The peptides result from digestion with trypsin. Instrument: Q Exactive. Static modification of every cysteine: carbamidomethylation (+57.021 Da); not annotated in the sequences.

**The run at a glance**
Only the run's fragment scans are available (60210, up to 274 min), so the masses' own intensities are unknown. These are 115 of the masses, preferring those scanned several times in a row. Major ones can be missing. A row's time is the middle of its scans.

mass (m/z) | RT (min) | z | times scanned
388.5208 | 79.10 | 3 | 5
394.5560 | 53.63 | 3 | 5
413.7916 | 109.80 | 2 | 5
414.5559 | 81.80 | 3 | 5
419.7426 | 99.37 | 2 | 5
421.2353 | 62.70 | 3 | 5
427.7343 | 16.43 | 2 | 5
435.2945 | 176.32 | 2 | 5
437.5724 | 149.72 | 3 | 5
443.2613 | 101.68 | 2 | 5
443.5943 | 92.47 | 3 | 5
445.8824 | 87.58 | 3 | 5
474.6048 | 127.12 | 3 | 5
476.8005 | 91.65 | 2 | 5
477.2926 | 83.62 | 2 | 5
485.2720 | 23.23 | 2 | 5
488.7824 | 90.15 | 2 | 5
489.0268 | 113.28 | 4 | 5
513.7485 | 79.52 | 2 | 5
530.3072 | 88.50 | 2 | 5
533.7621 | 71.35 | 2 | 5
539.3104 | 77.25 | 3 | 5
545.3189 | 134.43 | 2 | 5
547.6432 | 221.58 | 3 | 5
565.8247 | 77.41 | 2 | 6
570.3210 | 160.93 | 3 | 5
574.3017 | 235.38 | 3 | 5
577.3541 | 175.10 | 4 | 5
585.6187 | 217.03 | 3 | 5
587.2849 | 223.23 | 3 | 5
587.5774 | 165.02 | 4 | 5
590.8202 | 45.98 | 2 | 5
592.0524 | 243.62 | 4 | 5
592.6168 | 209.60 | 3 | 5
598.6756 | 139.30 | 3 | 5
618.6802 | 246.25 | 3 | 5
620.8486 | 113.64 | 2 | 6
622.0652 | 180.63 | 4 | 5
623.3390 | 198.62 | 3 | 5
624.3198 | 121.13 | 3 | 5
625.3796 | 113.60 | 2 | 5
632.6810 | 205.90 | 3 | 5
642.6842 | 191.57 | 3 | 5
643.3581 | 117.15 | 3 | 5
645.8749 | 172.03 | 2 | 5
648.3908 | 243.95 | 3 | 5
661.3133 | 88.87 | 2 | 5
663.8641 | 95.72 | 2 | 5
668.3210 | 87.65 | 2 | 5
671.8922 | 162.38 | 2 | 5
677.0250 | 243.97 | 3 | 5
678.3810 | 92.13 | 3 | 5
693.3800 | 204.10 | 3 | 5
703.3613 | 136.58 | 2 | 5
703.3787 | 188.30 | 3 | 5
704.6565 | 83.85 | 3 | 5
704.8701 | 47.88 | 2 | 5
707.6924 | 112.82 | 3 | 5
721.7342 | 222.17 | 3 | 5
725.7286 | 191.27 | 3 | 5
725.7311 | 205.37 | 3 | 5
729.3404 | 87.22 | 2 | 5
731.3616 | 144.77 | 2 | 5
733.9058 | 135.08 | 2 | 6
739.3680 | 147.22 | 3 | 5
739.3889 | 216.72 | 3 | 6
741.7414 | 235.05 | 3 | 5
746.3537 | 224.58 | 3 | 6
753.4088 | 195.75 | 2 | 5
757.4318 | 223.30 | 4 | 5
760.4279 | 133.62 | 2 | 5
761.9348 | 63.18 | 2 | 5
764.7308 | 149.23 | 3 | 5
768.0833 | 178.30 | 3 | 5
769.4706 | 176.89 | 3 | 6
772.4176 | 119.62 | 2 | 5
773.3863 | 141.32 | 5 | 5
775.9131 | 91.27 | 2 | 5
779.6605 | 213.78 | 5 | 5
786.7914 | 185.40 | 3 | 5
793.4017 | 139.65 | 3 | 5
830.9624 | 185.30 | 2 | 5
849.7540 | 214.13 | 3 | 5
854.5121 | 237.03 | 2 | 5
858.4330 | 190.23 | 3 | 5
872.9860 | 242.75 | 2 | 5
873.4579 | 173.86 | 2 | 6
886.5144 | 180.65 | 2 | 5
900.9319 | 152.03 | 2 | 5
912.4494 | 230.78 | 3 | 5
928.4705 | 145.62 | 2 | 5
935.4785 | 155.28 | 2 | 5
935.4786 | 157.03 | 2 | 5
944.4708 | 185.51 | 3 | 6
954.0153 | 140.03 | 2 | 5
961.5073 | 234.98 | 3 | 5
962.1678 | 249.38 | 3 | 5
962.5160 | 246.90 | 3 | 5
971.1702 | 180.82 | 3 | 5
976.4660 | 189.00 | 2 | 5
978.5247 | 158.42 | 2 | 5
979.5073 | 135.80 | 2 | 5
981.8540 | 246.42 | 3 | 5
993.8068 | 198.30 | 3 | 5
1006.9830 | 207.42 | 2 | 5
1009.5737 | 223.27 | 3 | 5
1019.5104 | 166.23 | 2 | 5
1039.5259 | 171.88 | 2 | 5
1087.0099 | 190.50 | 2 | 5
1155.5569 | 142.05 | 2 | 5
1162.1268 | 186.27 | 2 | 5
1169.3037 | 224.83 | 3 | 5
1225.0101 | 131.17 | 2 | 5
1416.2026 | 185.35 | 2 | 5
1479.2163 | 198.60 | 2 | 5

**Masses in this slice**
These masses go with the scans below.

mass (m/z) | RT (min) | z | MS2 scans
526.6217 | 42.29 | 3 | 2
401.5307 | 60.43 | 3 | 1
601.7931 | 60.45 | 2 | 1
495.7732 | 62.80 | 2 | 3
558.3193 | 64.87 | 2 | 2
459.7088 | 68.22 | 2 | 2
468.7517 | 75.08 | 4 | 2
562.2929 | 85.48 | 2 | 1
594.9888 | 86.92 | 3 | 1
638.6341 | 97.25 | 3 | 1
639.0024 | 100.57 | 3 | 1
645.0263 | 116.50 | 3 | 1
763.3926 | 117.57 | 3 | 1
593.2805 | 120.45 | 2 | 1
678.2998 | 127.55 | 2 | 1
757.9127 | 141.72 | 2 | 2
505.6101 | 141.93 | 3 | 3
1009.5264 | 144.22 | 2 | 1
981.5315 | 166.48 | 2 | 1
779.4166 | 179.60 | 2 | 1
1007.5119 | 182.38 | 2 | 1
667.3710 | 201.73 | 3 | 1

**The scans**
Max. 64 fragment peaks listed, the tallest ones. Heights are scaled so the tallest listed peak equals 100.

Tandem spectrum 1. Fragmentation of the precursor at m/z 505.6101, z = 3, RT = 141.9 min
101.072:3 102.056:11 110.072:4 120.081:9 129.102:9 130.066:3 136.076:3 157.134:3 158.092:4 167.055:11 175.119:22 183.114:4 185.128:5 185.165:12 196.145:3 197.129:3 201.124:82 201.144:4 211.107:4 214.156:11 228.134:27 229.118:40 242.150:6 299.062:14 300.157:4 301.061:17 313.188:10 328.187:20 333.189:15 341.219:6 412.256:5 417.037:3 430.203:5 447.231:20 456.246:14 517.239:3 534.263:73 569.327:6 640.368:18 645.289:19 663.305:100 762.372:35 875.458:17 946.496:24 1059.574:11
Candidate peptides:
1. DLVQIALVESNSAR (firm, 99%)
Fragment matches: 663.305 is y6, 201.124 is a2, 534.263 is y5, 229.118 is b2, 762.372 is y7, 228.134 is internal-VQ, 946.496 is y9, 175.119 is y1, 328.187 is b3, 447.231 is y4, 645.289 is y6-H2O, 640.368 is b6, 875.458 is y8, 333.189 is y3, 456.246 is b4, 1059.574 is y10, 214.156 is internal-QI-CO, 102.056 is imm(E), 313.188 is internal-QIA, 569.327 is b5, 242.150 is internal-QI, 341.219 is internal-LVQ, 185.128 is internal-IA, 412.256 is internal-VQIA, 430.203 is y4-NH3, 211.107 is b2-H2O, 158.092 is y1-NH3, 157.134 is internal-IA-CO, 517.239 is y5-NH3, 101.072 is imm(Q)

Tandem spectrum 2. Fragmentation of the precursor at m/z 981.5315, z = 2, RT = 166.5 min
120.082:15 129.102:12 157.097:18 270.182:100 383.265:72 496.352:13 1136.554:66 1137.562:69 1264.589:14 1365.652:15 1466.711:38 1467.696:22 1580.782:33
Candidate peptides:
1. (carb)-LLIITTQPYTEDDIRK (tentative, 40%)
2. anything else (tentative, 60%)
Fragment matches: 270.182 is b2, 383.265 is b3, 1137.562 is y9 isotope, 1136.554 is y9, 1466.711 is y12, 157.097 is b1, 1365.652 is y11, 496.352 is b4, 129.102 is a1

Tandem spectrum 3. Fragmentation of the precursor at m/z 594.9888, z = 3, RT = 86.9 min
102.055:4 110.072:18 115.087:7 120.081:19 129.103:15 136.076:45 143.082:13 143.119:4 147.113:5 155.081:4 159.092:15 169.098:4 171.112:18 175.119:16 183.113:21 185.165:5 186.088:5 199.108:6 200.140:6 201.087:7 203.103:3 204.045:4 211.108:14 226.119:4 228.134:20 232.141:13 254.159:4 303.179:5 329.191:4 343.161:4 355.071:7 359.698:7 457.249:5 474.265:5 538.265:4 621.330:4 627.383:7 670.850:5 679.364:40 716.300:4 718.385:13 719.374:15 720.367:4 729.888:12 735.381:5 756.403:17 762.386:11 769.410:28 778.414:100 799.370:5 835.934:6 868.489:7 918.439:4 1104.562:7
Candidate peptides:
1. LNPTPRPTTSPFLEGR (firm, 99%)
Fragment matches: 778.414 is y14++, 679.364 is y12++, 769.410 is y14-H2O++, 228.134 is b2, 120.081 is imm(F), 171.112 is internal-PT-CO, 175.119 is y1, 211.108 is b2-NH3, 718.385 is y6, 232.141 is y2, 729.888 is y13++, 1104.562 is y10, 359.698 is y6++, 199.108 is internal-PT, 200.140 is a2, 670.850 is y12-NH3++, 474.265 is y4, 254.159 is internal-PR, 621.330 is y5, 102.055 is imm(E), 203.103 is internal-TT

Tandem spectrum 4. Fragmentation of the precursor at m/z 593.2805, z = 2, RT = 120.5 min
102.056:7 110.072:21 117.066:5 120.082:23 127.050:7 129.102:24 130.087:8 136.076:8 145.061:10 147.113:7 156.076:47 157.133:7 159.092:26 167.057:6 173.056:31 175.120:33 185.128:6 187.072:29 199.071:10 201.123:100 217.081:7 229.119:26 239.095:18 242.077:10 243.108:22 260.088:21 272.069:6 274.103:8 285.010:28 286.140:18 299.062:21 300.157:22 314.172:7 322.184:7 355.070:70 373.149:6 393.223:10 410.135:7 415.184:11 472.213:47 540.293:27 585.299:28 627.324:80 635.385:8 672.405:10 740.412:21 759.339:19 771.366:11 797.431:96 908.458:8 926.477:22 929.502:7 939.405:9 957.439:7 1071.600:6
Candidate peptides:
1. DGSEGLSFAFR (firm, 99%)
Fragment matches: 797.431 is y7, 627.324 is y5, 175.120 is y1, 173.056 is b2, 540.293 is y4, 120.082 is imm(F), 926.477 is y8, 300.157 is internal-EGL, 740.412 is y6, 260.088 is b3, 145.061 is a2, 242.077 is b3-H2O, 393.223 is y3, 908.458 is y8-H2O, 274.103 is internal-GSE, 314.172 is y5++, 102.056 is imm(E), 322.184 is y2

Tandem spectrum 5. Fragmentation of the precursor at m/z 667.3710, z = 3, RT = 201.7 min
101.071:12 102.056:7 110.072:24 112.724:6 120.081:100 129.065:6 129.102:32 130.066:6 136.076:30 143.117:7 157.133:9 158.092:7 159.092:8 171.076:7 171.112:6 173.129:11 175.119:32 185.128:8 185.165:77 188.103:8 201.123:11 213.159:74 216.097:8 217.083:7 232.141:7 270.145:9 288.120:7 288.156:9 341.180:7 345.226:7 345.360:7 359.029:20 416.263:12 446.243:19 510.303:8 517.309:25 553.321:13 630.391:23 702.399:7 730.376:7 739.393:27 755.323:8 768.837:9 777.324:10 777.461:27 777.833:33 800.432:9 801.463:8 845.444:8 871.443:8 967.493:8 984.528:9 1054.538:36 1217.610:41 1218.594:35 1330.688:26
Candidate peptides:
1. VLVASSILYSEVWHAIGR (firm, 99%)
Fragment matches: 185.165 is a2, 213.159 is b2, 1217.610 is y10, 1054.538 is y9, 175.119 is y1, 136.076 is imm(Y), 739.393 is y6, 1330.688 is y11, 110.072 is imm(H), 553.321 is y5, 416.263 is y4, 173.129 is internal-SI-CO, 201.123 is internal-SI, 157.133 is internal-AI-CO, 288.156 is internal-SSI, 800.432 is y14-H2O++, 270.145 is internal-SSI-H2O, 185.128 is internal-AI, 159.092 is imm(W), 967.493 is y8, 102.056 is imm(E), 232.141 is y2, 143.117 is internal-VA-CO, 158.092 is y1-NH3, 345.226 is y3, 217.083 is internal-SE, 171.112 is internal-VA

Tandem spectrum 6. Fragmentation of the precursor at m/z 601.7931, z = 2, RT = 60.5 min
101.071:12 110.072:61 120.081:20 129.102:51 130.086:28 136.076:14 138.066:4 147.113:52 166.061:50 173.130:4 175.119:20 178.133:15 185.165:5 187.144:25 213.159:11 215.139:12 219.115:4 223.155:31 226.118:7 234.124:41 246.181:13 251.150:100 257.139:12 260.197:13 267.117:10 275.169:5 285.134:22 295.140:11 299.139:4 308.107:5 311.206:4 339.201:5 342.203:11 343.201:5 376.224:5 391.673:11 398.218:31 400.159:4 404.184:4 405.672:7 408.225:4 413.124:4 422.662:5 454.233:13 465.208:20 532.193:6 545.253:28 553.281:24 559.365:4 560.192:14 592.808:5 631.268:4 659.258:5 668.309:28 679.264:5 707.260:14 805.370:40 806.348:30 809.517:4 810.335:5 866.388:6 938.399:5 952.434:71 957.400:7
Candidate peptides:
1. LHFHDCFVK (firm, 99%)
Fragment matches: 251.150 is b2, 952.434 is y7, 110.072 is imm(H), 147.113 is y1, 129.102 is y1-H2O, 805.370 is y6, 398.218 is b3, 223.155 is a2, 545.253 is y8++, 130.086 is y1-NH3, 668.309 is y5, 553.281 is y4, 285.134 is internal-HF, 120.081 is imm(F), 560.192 is internal-FHDC, 246.181 is y2, 257.139 is internal-HF-CO, 957.400 is b7, 405.672 is b6++, 376.224 is y3-NH3, 308.107 is internal-CF, 810.335 is b6, 413.124 is internal-HDC, 400.159 is internal-FHD

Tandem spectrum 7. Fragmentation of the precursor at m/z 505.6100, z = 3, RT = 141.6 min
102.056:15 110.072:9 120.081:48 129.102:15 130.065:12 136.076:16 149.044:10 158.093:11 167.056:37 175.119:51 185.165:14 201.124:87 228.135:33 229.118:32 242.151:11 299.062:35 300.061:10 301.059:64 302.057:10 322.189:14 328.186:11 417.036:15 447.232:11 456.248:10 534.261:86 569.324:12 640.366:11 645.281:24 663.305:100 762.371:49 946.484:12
The same precursor as scan 1 and at about the same time. Shared peaks include scan 1's b5, b6, y1, y4, y5, y6, y7 and y9.
Candidate peptides:
1. DLVQIALVESNSAR (firm, 99%)
Fragment matches: 663.305 is y6, 201.124 is a2, 534.261 is y5, 175.119 is y1, 762.371 is y7, 228.135 is internal-VQ, 229.118 is b2, 102.056 is imm(E), 946.484 is y9, 569.324 is b5, 242.151 is internal-QI, 328.186 is b3, 447.232 is y4, 158.093 is y1-NH3, 640.366 is b6, 456.248 is b4

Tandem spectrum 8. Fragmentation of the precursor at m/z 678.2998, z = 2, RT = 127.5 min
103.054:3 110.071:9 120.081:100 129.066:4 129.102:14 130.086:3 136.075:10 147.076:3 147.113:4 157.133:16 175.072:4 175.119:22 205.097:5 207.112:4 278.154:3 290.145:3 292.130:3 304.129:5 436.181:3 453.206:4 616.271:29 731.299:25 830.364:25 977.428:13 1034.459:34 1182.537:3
Candidate peptides:
1. SSFGFVDYYDR (firm, 99%)
Fragment matches: 120.081 is imm(F), 1034.459 is y8, 616.271 is y4, 731.299 is y5, 830.364 is y6, 175.119 is y1, 977.428 is y7, 136.075 is imm(Y), 205.097 is internal-FG, 304.129 is b3-H2O, 453.206 is y3, 175.072 is b2, 436.181 is y3-NH3, 292.130 is internal-SFG, 147.076 is a2, 290.145 is y2

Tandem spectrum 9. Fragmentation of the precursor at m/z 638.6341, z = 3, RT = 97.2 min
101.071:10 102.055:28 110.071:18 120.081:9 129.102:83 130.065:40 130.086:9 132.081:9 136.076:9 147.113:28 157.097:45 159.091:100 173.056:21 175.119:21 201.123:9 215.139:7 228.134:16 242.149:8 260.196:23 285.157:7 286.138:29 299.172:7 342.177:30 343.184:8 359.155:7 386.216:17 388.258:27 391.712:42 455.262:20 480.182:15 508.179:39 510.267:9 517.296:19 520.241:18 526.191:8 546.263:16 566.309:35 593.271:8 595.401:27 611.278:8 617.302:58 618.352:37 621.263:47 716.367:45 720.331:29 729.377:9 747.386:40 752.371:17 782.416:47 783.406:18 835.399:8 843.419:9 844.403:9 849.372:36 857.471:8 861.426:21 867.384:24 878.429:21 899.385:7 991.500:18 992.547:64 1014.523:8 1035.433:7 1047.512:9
Candidate peptides: no reliable match

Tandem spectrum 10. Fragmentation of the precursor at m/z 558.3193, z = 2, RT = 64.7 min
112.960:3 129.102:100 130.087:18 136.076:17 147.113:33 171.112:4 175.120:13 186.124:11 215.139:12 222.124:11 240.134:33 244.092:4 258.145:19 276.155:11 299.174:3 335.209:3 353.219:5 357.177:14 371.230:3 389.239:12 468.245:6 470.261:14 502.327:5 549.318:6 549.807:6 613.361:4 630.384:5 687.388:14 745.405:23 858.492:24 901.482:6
Candidate peptides:
1. EKLDQLIEK (firm, 99%)
Fragment matches: 129.102 is y1-H2O, 240.134 is b2-H2O, 147.113 is y1, 858.492 is y7, 745.405 is y6, 258.145 is b2, 130.087 is y1-NH3, 357.177 is internal-LDQ, 470.261 is internal-LDQL, 389.239 is y3, 276.155 is y2, 549.807 is precursor-NH3++, 549.318 is precursor-H2O++, 468.245 is b4-H2O, 353.219 is b3-H2O, 630.384 is y5, 502.327 is y4, 244.092 is internal-DQ, 613.361 is y5-NH3, 371.230 is b3

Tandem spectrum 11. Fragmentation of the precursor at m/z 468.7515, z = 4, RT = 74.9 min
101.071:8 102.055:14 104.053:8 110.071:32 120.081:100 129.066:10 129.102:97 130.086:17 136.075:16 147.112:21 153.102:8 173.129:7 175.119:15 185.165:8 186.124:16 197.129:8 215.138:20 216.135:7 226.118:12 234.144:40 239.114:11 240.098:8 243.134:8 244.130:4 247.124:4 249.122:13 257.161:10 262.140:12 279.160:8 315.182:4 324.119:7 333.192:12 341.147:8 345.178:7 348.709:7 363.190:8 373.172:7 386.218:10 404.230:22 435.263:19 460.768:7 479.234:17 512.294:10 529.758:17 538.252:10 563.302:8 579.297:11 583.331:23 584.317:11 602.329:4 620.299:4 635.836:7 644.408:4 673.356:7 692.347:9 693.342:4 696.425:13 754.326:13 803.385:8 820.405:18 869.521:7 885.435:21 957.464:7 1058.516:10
Candidate peptides:
1. AGKFPTLVTHQESLESK (firm, 99%)
Fragment matches: 120.081 is b3-H2O++, 129.102 is y1-H2O, 234.144 is y2, 110.071 is imm(H), 404.230 is b4, 147.112 is y1, 215.138 is internal-TL, 820.405 is y7, 479.234 is y8++, 130.086 is y1-NH3, 529.758 is y9++, 186.124 is internal-GK, 102.055 is imm(E), 333.192 is internal-GKF, 239.114 is internal-TH, 579.297 is y10++, 584.317 is b6-H2O, 257.161 is b3, 129.066 is b2, 1058.516 is y9, 386.218 is b4-H2O, 692.347 is y6, 243.134 is internal-LE, 101.071 is a2, 197.129 is internal-TL-H2O, 563.302 is y5, 803.385 is y7-NH3, 363.190 is y3, 957.464 is y8, 216.135 is y2-H2O, 345.178 is y3-H2O, 635.836 is y11++, 602.329 is b6

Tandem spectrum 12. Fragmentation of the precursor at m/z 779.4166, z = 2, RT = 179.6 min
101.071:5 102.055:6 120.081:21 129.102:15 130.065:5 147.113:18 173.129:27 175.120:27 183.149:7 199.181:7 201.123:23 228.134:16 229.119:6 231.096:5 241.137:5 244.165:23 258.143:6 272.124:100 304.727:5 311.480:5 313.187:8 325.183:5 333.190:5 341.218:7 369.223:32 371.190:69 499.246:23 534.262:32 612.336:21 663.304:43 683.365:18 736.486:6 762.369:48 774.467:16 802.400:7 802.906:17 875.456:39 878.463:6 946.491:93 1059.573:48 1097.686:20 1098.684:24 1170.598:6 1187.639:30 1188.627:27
Relative to scan 1, the neutral mass is about 43.01 Da heavier. Recurring here: scan 1's y1, y3, y5, y6, y7, y8, y9 and y10. Shifted by that mass: that scan's b2 to 272.124, b3 to 371.190, b4 to 499.246, b5 to 612.336, b6 to 683.365.
Candidate peptides:
1. (carb)-DLVQIALVESNSAR (good, 85%)
2. anything else (speculative, 15%)
Fragment matches: 272.124 is b2, 946.491 is y9, 371.190 is b3, 1059.573 is y10, 762.369 is y7, 663.304 is y6, 875.456 is y8, 534.262 is y5, 1187.639 is y11, 175.120 is y1, 201.123 is internal-VE-CO, 499.246 is b4, 612.336 is b5, 683.365 is b6, 228.134 is internal-VQ, 313.187 is internal-QIA, 341.218 is internal-LVQ, 1170.598 is y11-NH3, 229.119 is internal-VE, 102.055 is imm(E), 333.190 is y3, 101.071 is imm(Q)

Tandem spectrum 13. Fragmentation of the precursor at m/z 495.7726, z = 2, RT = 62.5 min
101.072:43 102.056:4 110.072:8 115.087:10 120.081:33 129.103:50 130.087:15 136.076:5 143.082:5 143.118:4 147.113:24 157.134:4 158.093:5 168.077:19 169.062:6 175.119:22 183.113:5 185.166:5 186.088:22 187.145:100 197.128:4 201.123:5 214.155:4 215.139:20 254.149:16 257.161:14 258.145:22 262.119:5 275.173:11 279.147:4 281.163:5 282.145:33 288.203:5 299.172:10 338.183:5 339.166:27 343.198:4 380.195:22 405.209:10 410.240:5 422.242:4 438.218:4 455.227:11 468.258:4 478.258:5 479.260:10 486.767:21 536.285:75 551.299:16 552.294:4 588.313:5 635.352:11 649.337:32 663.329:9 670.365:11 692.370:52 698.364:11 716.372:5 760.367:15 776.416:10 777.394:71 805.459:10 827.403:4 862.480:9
Candidate peptides:
1. QGIGVGGFQK (firm, 99%)
Fragment matches: 536.285 is y5, 692.370 is y7, 129.103 is y1-H2O, 101.072 is a1, 282.145 is b3-NH3, 120.081 is imm(F), 339.166 is b4-NH3, 147.113 is y1, 186.088 is b2, 258.145 is y2-NH3, 486.767 is precursor-H2O++, 168.077 is b2-H2O, 551.299 is b7-H2O, 130.087 is y1-NH3, 257.161 is y2-H2O, 698.364 is b8-H2O, 635.352 is y6, 275.173 is y2, 805.459 is y8, 299.172 is b3, 479.260 is y4, 405.209 is y3-NH3, 862.480 is y9, 169.062 is b2-NH3, 281.163 is b3-H2O, 158.093 is a2, 262.119 is internal-GGF, 338.183 is b4-H2O, 716.372 is b8, 827.403 is b9-NH3, 422.242 is y3

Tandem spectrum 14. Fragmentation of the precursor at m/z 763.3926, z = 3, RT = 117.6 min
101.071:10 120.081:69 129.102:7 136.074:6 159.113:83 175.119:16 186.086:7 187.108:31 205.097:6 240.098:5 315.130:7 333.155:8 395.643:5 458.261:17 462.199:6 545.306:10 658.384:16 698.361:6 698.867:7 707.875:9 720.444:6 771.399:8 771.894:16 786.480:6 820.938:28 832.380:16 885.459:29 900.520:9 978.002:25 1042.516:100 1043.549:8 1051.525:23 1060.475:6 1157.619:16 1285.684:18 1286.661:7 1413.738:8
Candidate peptides:
1. SVFGQEVQQQDAANKLEQLR (firm, 99%)
Fragment matches: 1042.516 is y18-H2O++, 159.113 is a2, 120.081 is imm(F), 187.108 is b2, 885.459 is y15++, 820.938 is y14++, 978.002 is y17++, 1051.525 is y18++, 1285.684 is y11, 658.384 is y5, 1157.619 is y10, 175.119 is y1, 101.071 is imm(Q), 545.306 is y4, 900.520 is y7, 771.399 is y13++, 1413.738 is y12, 333.155 is internal-FGQ, 186.086 is internal-GQ, 315.130 is internal-GQE, 698.867 is y12-NH3++, 462.199 is internal-FGQE, 786.480 is y6, 698.361 is y12-H2O++, 205.097 is internal-FG

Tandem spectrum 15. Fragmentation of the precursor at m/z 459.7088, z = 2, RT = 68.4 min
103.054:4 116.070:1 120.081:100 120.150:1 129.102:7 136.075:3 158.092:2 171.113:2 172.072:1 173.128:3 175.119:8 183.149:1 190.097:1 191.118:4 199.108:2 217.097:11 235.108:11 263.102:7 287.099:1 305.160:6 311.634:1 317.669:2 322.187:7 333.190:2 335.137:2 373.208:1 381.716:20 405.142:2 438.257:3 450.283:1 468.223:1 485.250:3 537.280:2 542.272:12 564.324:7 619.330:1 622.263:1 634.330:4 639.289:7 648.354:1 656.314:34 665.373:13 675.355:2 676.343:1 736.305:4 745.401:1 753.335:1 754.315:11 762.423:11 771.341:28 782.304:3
Candidate peptides:
1. FDNGYFR (firm, 99%)
Fragment matches: 120.081 is imm(F), 656.314 is y5, 771.341 is y6, 542.272 is y4, 754.315 is y6-NH3, 235.108 is a2, 175.119 is y1, 263.102 is b2, 639.289 is y5-NH3, 322.187 is y2, 305.160 is y2-NH3, 485.250 is y3, 136.075 is imm(Y), 158.092 is y1-NH3, 335.137 is internal-NGY, 172.072 is internal-NG, 753.335 is y6-H2O, 287.099 is internal-DNG, 468.223 is y3-NH3

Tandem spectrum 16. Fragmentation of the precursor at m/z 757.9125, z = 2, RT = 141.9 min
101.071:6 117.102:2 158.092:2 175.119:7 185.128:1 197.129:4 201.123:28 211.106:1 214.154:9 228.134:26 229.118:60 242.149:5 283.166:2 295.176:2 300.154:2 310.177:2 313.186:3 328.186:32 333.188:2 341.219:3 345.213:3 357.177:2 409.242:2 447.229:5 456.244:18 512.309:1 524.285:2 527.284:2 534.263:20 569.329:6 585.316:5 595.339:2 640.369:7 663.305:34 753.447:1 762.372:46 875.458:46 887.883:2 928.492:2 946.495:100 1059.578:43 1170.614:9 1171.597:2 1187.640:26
Same neutral mass as scan 1, in a different charge state and at about the same time. Recurring here: scan 1's y3, y4, y5, y6, y7, y8, y9 and y10.
Candidate peptides:
1. DLVQIALVESNSAR (firm, 99%)
Fragment matches: 946.495 is y9, 229.118 is b2, 875.458 is y8, 762.372 is y7, 1059.578 is y10, 663.305 is y6, 328.186 is b3, 201.123 is a2, 1187.640 is y11, 228.134 is internal-VQ, 534.263 is y5, 456.244 is b4, 1170.614 is y11-NH3, 214.154 is internal-QI-CO, 640.369 is b6, 175.119 is y1, 569.329 is b5, 101.071 is imm(Q), 447.229 is y4, 242.149 is internal-QI, 585.316 is y11-H2O++, 341.219 is internal-LVQ, 313.186 is internal-QIA, 310.177 is b3-H2O, 333.188 is y3, 158.092 is y1-NH3, 928.492 is y9-H2O, 753.447 is b7, 211.106 is b2-H2O, 185.128 is internal-IA

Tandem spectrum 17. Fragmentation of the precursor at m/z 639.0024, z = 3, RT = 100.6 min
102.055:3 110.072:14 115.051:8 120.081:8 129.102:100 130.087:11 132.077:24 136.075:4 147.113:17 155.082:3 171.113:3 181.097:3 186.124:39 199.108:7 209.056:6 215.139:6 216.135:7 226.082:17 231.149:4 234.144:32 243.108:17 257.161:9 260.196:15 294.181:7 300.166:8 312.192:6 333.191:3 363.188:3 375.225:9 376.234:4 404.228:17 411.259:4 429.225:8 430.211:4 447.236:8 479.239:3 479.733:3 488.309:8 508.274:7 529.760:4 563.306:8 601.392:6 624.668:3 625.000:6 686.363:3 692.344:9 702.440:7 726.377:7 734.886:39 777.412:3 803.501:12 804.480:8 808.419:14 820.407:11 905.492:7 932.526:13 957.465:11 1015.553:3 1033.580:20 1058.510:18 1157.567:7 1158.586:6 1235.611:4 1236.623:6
Relative to scan 11, the neutral mass is about 43.01 Da heavier. The peaks in common include scan 11's y3, y5, y6, y7, y8, y8++, y9 and y9++. Moved by the same mass: scan 11's b3 to 300.166, b4 to 447.236.
Candidate peptides:
1. (carb)-AGKFPTLVTHQESLESK (good, 85%)
2. anything else (speculative, 15%)
Fragment matches: 129.102 is y1-H2O, 734.886 is y13++, 234.144 is y2, 1058.510 is y9, 147.113 is y1, 110.072 is imm(H), 808.419 is y14++, 957.465 is y8, 130.087 is y1-NH3, 820.407 is y7, 692.344 is y6, 120.081 is imm(F), 115.051 is b1, 447.236 is b4, 429.225 is b4-H2O, 300.166 is b3, 563.306 is y5, 216.135 is y2-H2O, 294.181 is internal-PTL-H2O, 1157.567 is y10, 726.377 is y13-NH3++, 312.192 is internal-PTL, 411.259 is internal-PTLV, 430.211 is b4-NH3, 529.760 is y9++, 333.191 is internal-GKF, 479.239 is y8++, 102.055 is imm(E), 686.363 is y12++, 363.188 is y3

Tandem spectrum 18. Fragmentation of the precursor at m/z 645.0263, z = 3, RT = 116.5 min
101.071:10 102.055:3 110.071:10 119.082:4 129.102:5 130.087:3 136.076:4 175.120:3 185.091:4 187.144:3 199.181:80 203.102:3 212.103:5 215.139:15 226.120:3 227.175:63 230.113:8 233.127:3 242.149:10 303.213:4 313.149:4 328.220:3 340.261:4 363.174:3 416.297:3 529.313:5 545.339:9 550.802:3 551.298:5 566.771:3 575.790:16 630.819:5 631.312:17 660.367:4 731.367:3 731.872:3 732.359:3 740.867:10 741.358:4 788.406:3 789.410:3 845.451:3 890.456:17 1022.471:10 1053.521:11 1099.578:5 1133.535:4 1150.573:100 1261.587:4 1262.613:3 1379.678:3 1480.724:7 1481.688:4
Candidate peptides: unassigned

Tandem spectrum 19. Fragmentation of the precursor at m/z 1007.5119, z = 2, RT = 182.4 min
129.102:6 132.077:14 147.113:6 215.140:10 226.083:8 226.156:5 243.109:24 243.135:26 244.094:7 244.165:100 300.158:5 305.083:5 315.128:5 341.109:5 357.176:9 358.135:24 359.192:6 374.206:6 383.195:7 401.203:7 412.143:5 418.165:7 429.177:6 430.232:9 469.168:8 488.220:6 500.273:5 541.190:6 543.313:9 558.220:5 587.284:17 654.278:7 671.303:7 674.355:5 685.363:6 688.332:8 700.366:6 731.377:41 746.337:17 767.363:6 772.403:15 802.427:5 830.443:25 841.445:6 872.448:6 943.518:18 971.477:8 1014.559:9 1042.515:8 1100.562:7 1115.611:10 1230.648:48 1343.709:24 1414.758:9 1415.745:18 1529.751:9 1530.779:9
Candidate peptides: unidentified

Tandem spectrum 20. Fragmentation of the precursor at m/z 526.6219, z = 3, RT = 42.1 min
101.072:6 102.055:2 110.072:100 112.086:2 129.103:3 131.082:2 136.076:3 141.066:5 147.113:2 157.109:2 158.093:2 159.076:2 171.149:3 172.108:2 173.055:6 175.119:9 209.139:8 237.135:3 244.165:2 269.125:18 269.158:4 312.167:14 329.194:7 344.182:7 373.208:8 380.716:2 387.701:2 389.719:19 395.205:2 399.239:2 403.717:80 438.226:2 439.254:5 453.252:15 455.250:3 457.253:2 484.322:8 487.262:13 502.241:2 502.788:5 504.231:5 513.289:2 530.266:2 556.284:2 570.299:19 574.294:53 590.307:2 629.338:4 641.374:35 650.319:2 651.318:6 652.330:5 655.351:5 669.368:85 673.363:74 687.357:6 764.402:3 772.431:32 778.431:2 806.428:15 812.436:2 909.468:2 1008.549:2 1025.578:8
Candidate peptides:
1. RLENGVHVVSGTPGR (firm, 99%)
Fragment matches: 110.072 is imm(H), 669.368 is b6, 403.717 is b7++, 673.363 is y7, 574.294 is y6, 641.374 is a6, 772.431 is y8, 570.299 is b5, 806.428 is b7, 453.252 is b8++, 312.167 is y3-NH3, 487.262 is y5, 175.119 is y1, 209.139 is internal-VH-CO, 329.194 is y3, 502.788 is b9++, 655.351 is y7-H2O, 141.066 is internal-GT-H2O, 455.250 is y9++, 237.135 is internal-VH, 131.082 is internal-GT-CO, 158.093 is y1-NH3, 556.284 is y6-H2O, 395.205 is b7-NH3++, 778.431 is a7, 399.239 is b3, 1008.549 is y10, 102.055 is imm(E), 157.109 is y1-H2O, 112.086 is imm(R-NH3), 159.076 is internal-GT

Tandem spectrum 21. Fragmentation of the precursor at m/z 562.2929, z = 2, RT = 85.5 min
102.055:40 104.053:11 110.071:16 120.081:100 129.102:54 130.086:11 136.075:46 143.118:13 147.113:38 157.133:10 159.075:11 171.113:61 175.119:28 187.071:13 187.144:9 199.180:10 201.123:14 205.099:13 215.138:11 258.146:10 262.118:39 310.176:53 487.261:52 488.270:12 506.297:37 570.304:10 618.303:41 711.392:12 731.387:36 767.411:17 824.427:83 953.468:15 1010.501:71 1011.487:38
Candidate peptides:
1. LGEGGFGPVYK (fair, 75%)
2. IGEGGFGPVYK (speculative, 20%)
Fragment matches for the first candidate: 120.081 is imm(F), 824.427 is y8, 1010.501 is y10, 171.113 is b2, 129.102 is y1-H2O, 310.176 is y2, 136.075 is imm(Y), 102.055 is imm(E), 262.118 is internal-GGF, 147.113 is y1, 506.297 is y4, 767.411 is y7, 953.468 is y9, 187.071 is internal-GE, 143.118 is a2, 205.099 is internal-GF, 130.086 is y1-NH3, 159.075 is internal-GE-CO

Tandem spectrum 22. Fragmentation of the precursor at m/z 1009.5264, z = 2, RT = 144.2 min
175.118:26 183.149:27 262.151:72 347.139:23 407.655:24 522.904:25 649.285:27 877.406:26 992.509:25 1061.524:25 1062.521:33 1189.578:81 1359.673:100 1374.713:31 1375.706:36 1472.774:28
Candidate peptides:
1. VVSQMLGLQAIEVNASDSR picked at isotope +1 (good, 90%)
Fragment matches: 1359.673 is y13, 1189.578 is y11, 262.151 is y2, 1062.521 is y10 isotope, 1472.774 is y14, 649.285 is y6, 877.406 is y8, 175.118 is y1, 1061.524 is y10, 347.139 is internal-SQM

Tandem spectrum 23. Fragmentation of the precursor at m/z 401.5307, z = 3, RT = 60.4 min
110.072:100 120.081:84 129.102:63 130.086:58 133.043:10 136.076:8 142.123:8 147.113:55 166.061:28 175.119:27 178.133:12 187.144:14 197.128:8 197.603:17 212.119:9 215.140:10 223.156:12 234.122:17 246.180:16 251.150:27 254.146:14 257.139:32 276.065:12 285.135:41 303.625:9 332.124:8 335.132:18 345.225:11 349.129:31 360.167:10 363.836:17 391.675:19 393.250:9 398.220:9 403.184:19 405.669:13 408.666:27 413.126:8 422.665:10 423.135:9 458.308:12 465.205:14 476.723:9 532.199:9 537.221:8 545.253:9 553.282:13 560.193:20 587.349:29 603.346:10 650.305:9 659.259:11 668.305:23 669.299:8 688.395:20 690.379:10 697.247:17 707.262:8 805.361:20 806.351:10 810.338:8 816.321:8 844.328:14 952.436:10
Same neutral mass as scan 6, at another charge and at about the same time. Recurring here: that scan's b6++, y1, y2, y4, y5, y6, y7 and y8++.
Candidate peptides:
1. LHFHDCFVK (firm, 99%)
Fragment matches: 110.072 is imm(H), 120.081 is imm(F), 129.102 is y1-H2O, 130.086 is y1-NH3, 147.113 is y1, 285.135 is internal-HF, 257.139 is internal-HF-CO, 251.150 is b2, 668.305 is y5, 805.361 is y6, 560.193 is internal-FHDC, 403.184 is y6++, 363.836 is y8+++, 246.180 is y2, 553.282 is y4, 405.669 is b6++, 276.065 is internal-DC, 223.156 is a2, 952.436 is y7, 133.043 is imm(C(cam)), 393.250 is y3, 545.253 is y8++, 650.305 is b5, 398.220 is b3, 423.135 is internal-DCF, 476.723 is y7++, 537.221 is internal-HFHD, 810.338 is b6, 197.128 is y3++, 413.126 is internal-HDC

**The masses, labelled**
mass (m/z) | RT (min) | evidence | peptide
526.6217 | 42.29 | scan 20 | RLENGVHVVSGTPGR
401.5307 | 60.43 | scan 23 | LHFHDCFVK
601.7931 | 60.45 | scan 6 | LHFHDCFVK
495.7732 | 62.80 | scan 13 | QGIGVGGFQK
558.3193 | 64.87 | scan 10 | EKLDQLIEK
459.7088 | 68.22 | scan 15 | FDNGYFR
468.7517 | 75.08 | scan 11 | AGKFPTLVTHQESLESK
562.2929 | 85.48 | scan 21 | LGEGGFGPVYK (I or L uncertain)
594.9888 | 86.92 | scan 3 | LNPTPRPTTSPFLEGR
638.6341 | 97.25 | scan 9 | unknown
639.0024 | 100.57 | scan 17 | (carb)-AGKFPTLVTHQESLESK
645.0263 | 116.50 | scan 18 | unknown
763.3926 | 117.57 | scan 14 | SVFGQEVQQQDAANKLEQLR
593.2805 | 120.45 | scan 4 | DGSEGLSFAFR
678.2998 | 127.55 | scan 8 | SSFGFVDYYDR
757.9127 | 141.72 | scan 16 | DLVQIALVESNSAR
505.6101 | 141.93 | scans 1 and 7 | DLVQIALVESNSAR
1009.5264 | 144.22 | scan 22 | VVSQMLGLQAIEVNASDSR picked at isotope +1
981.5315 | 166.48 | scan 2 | (carb)-LLIITTQPYTEDDIRK (only a guess)
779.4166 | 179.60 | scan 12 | (carb)-DLVQIALVESNSAR
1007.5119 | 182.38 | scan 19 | unknown
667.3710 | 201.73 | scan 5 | VLVASSILYSEVWHAIGR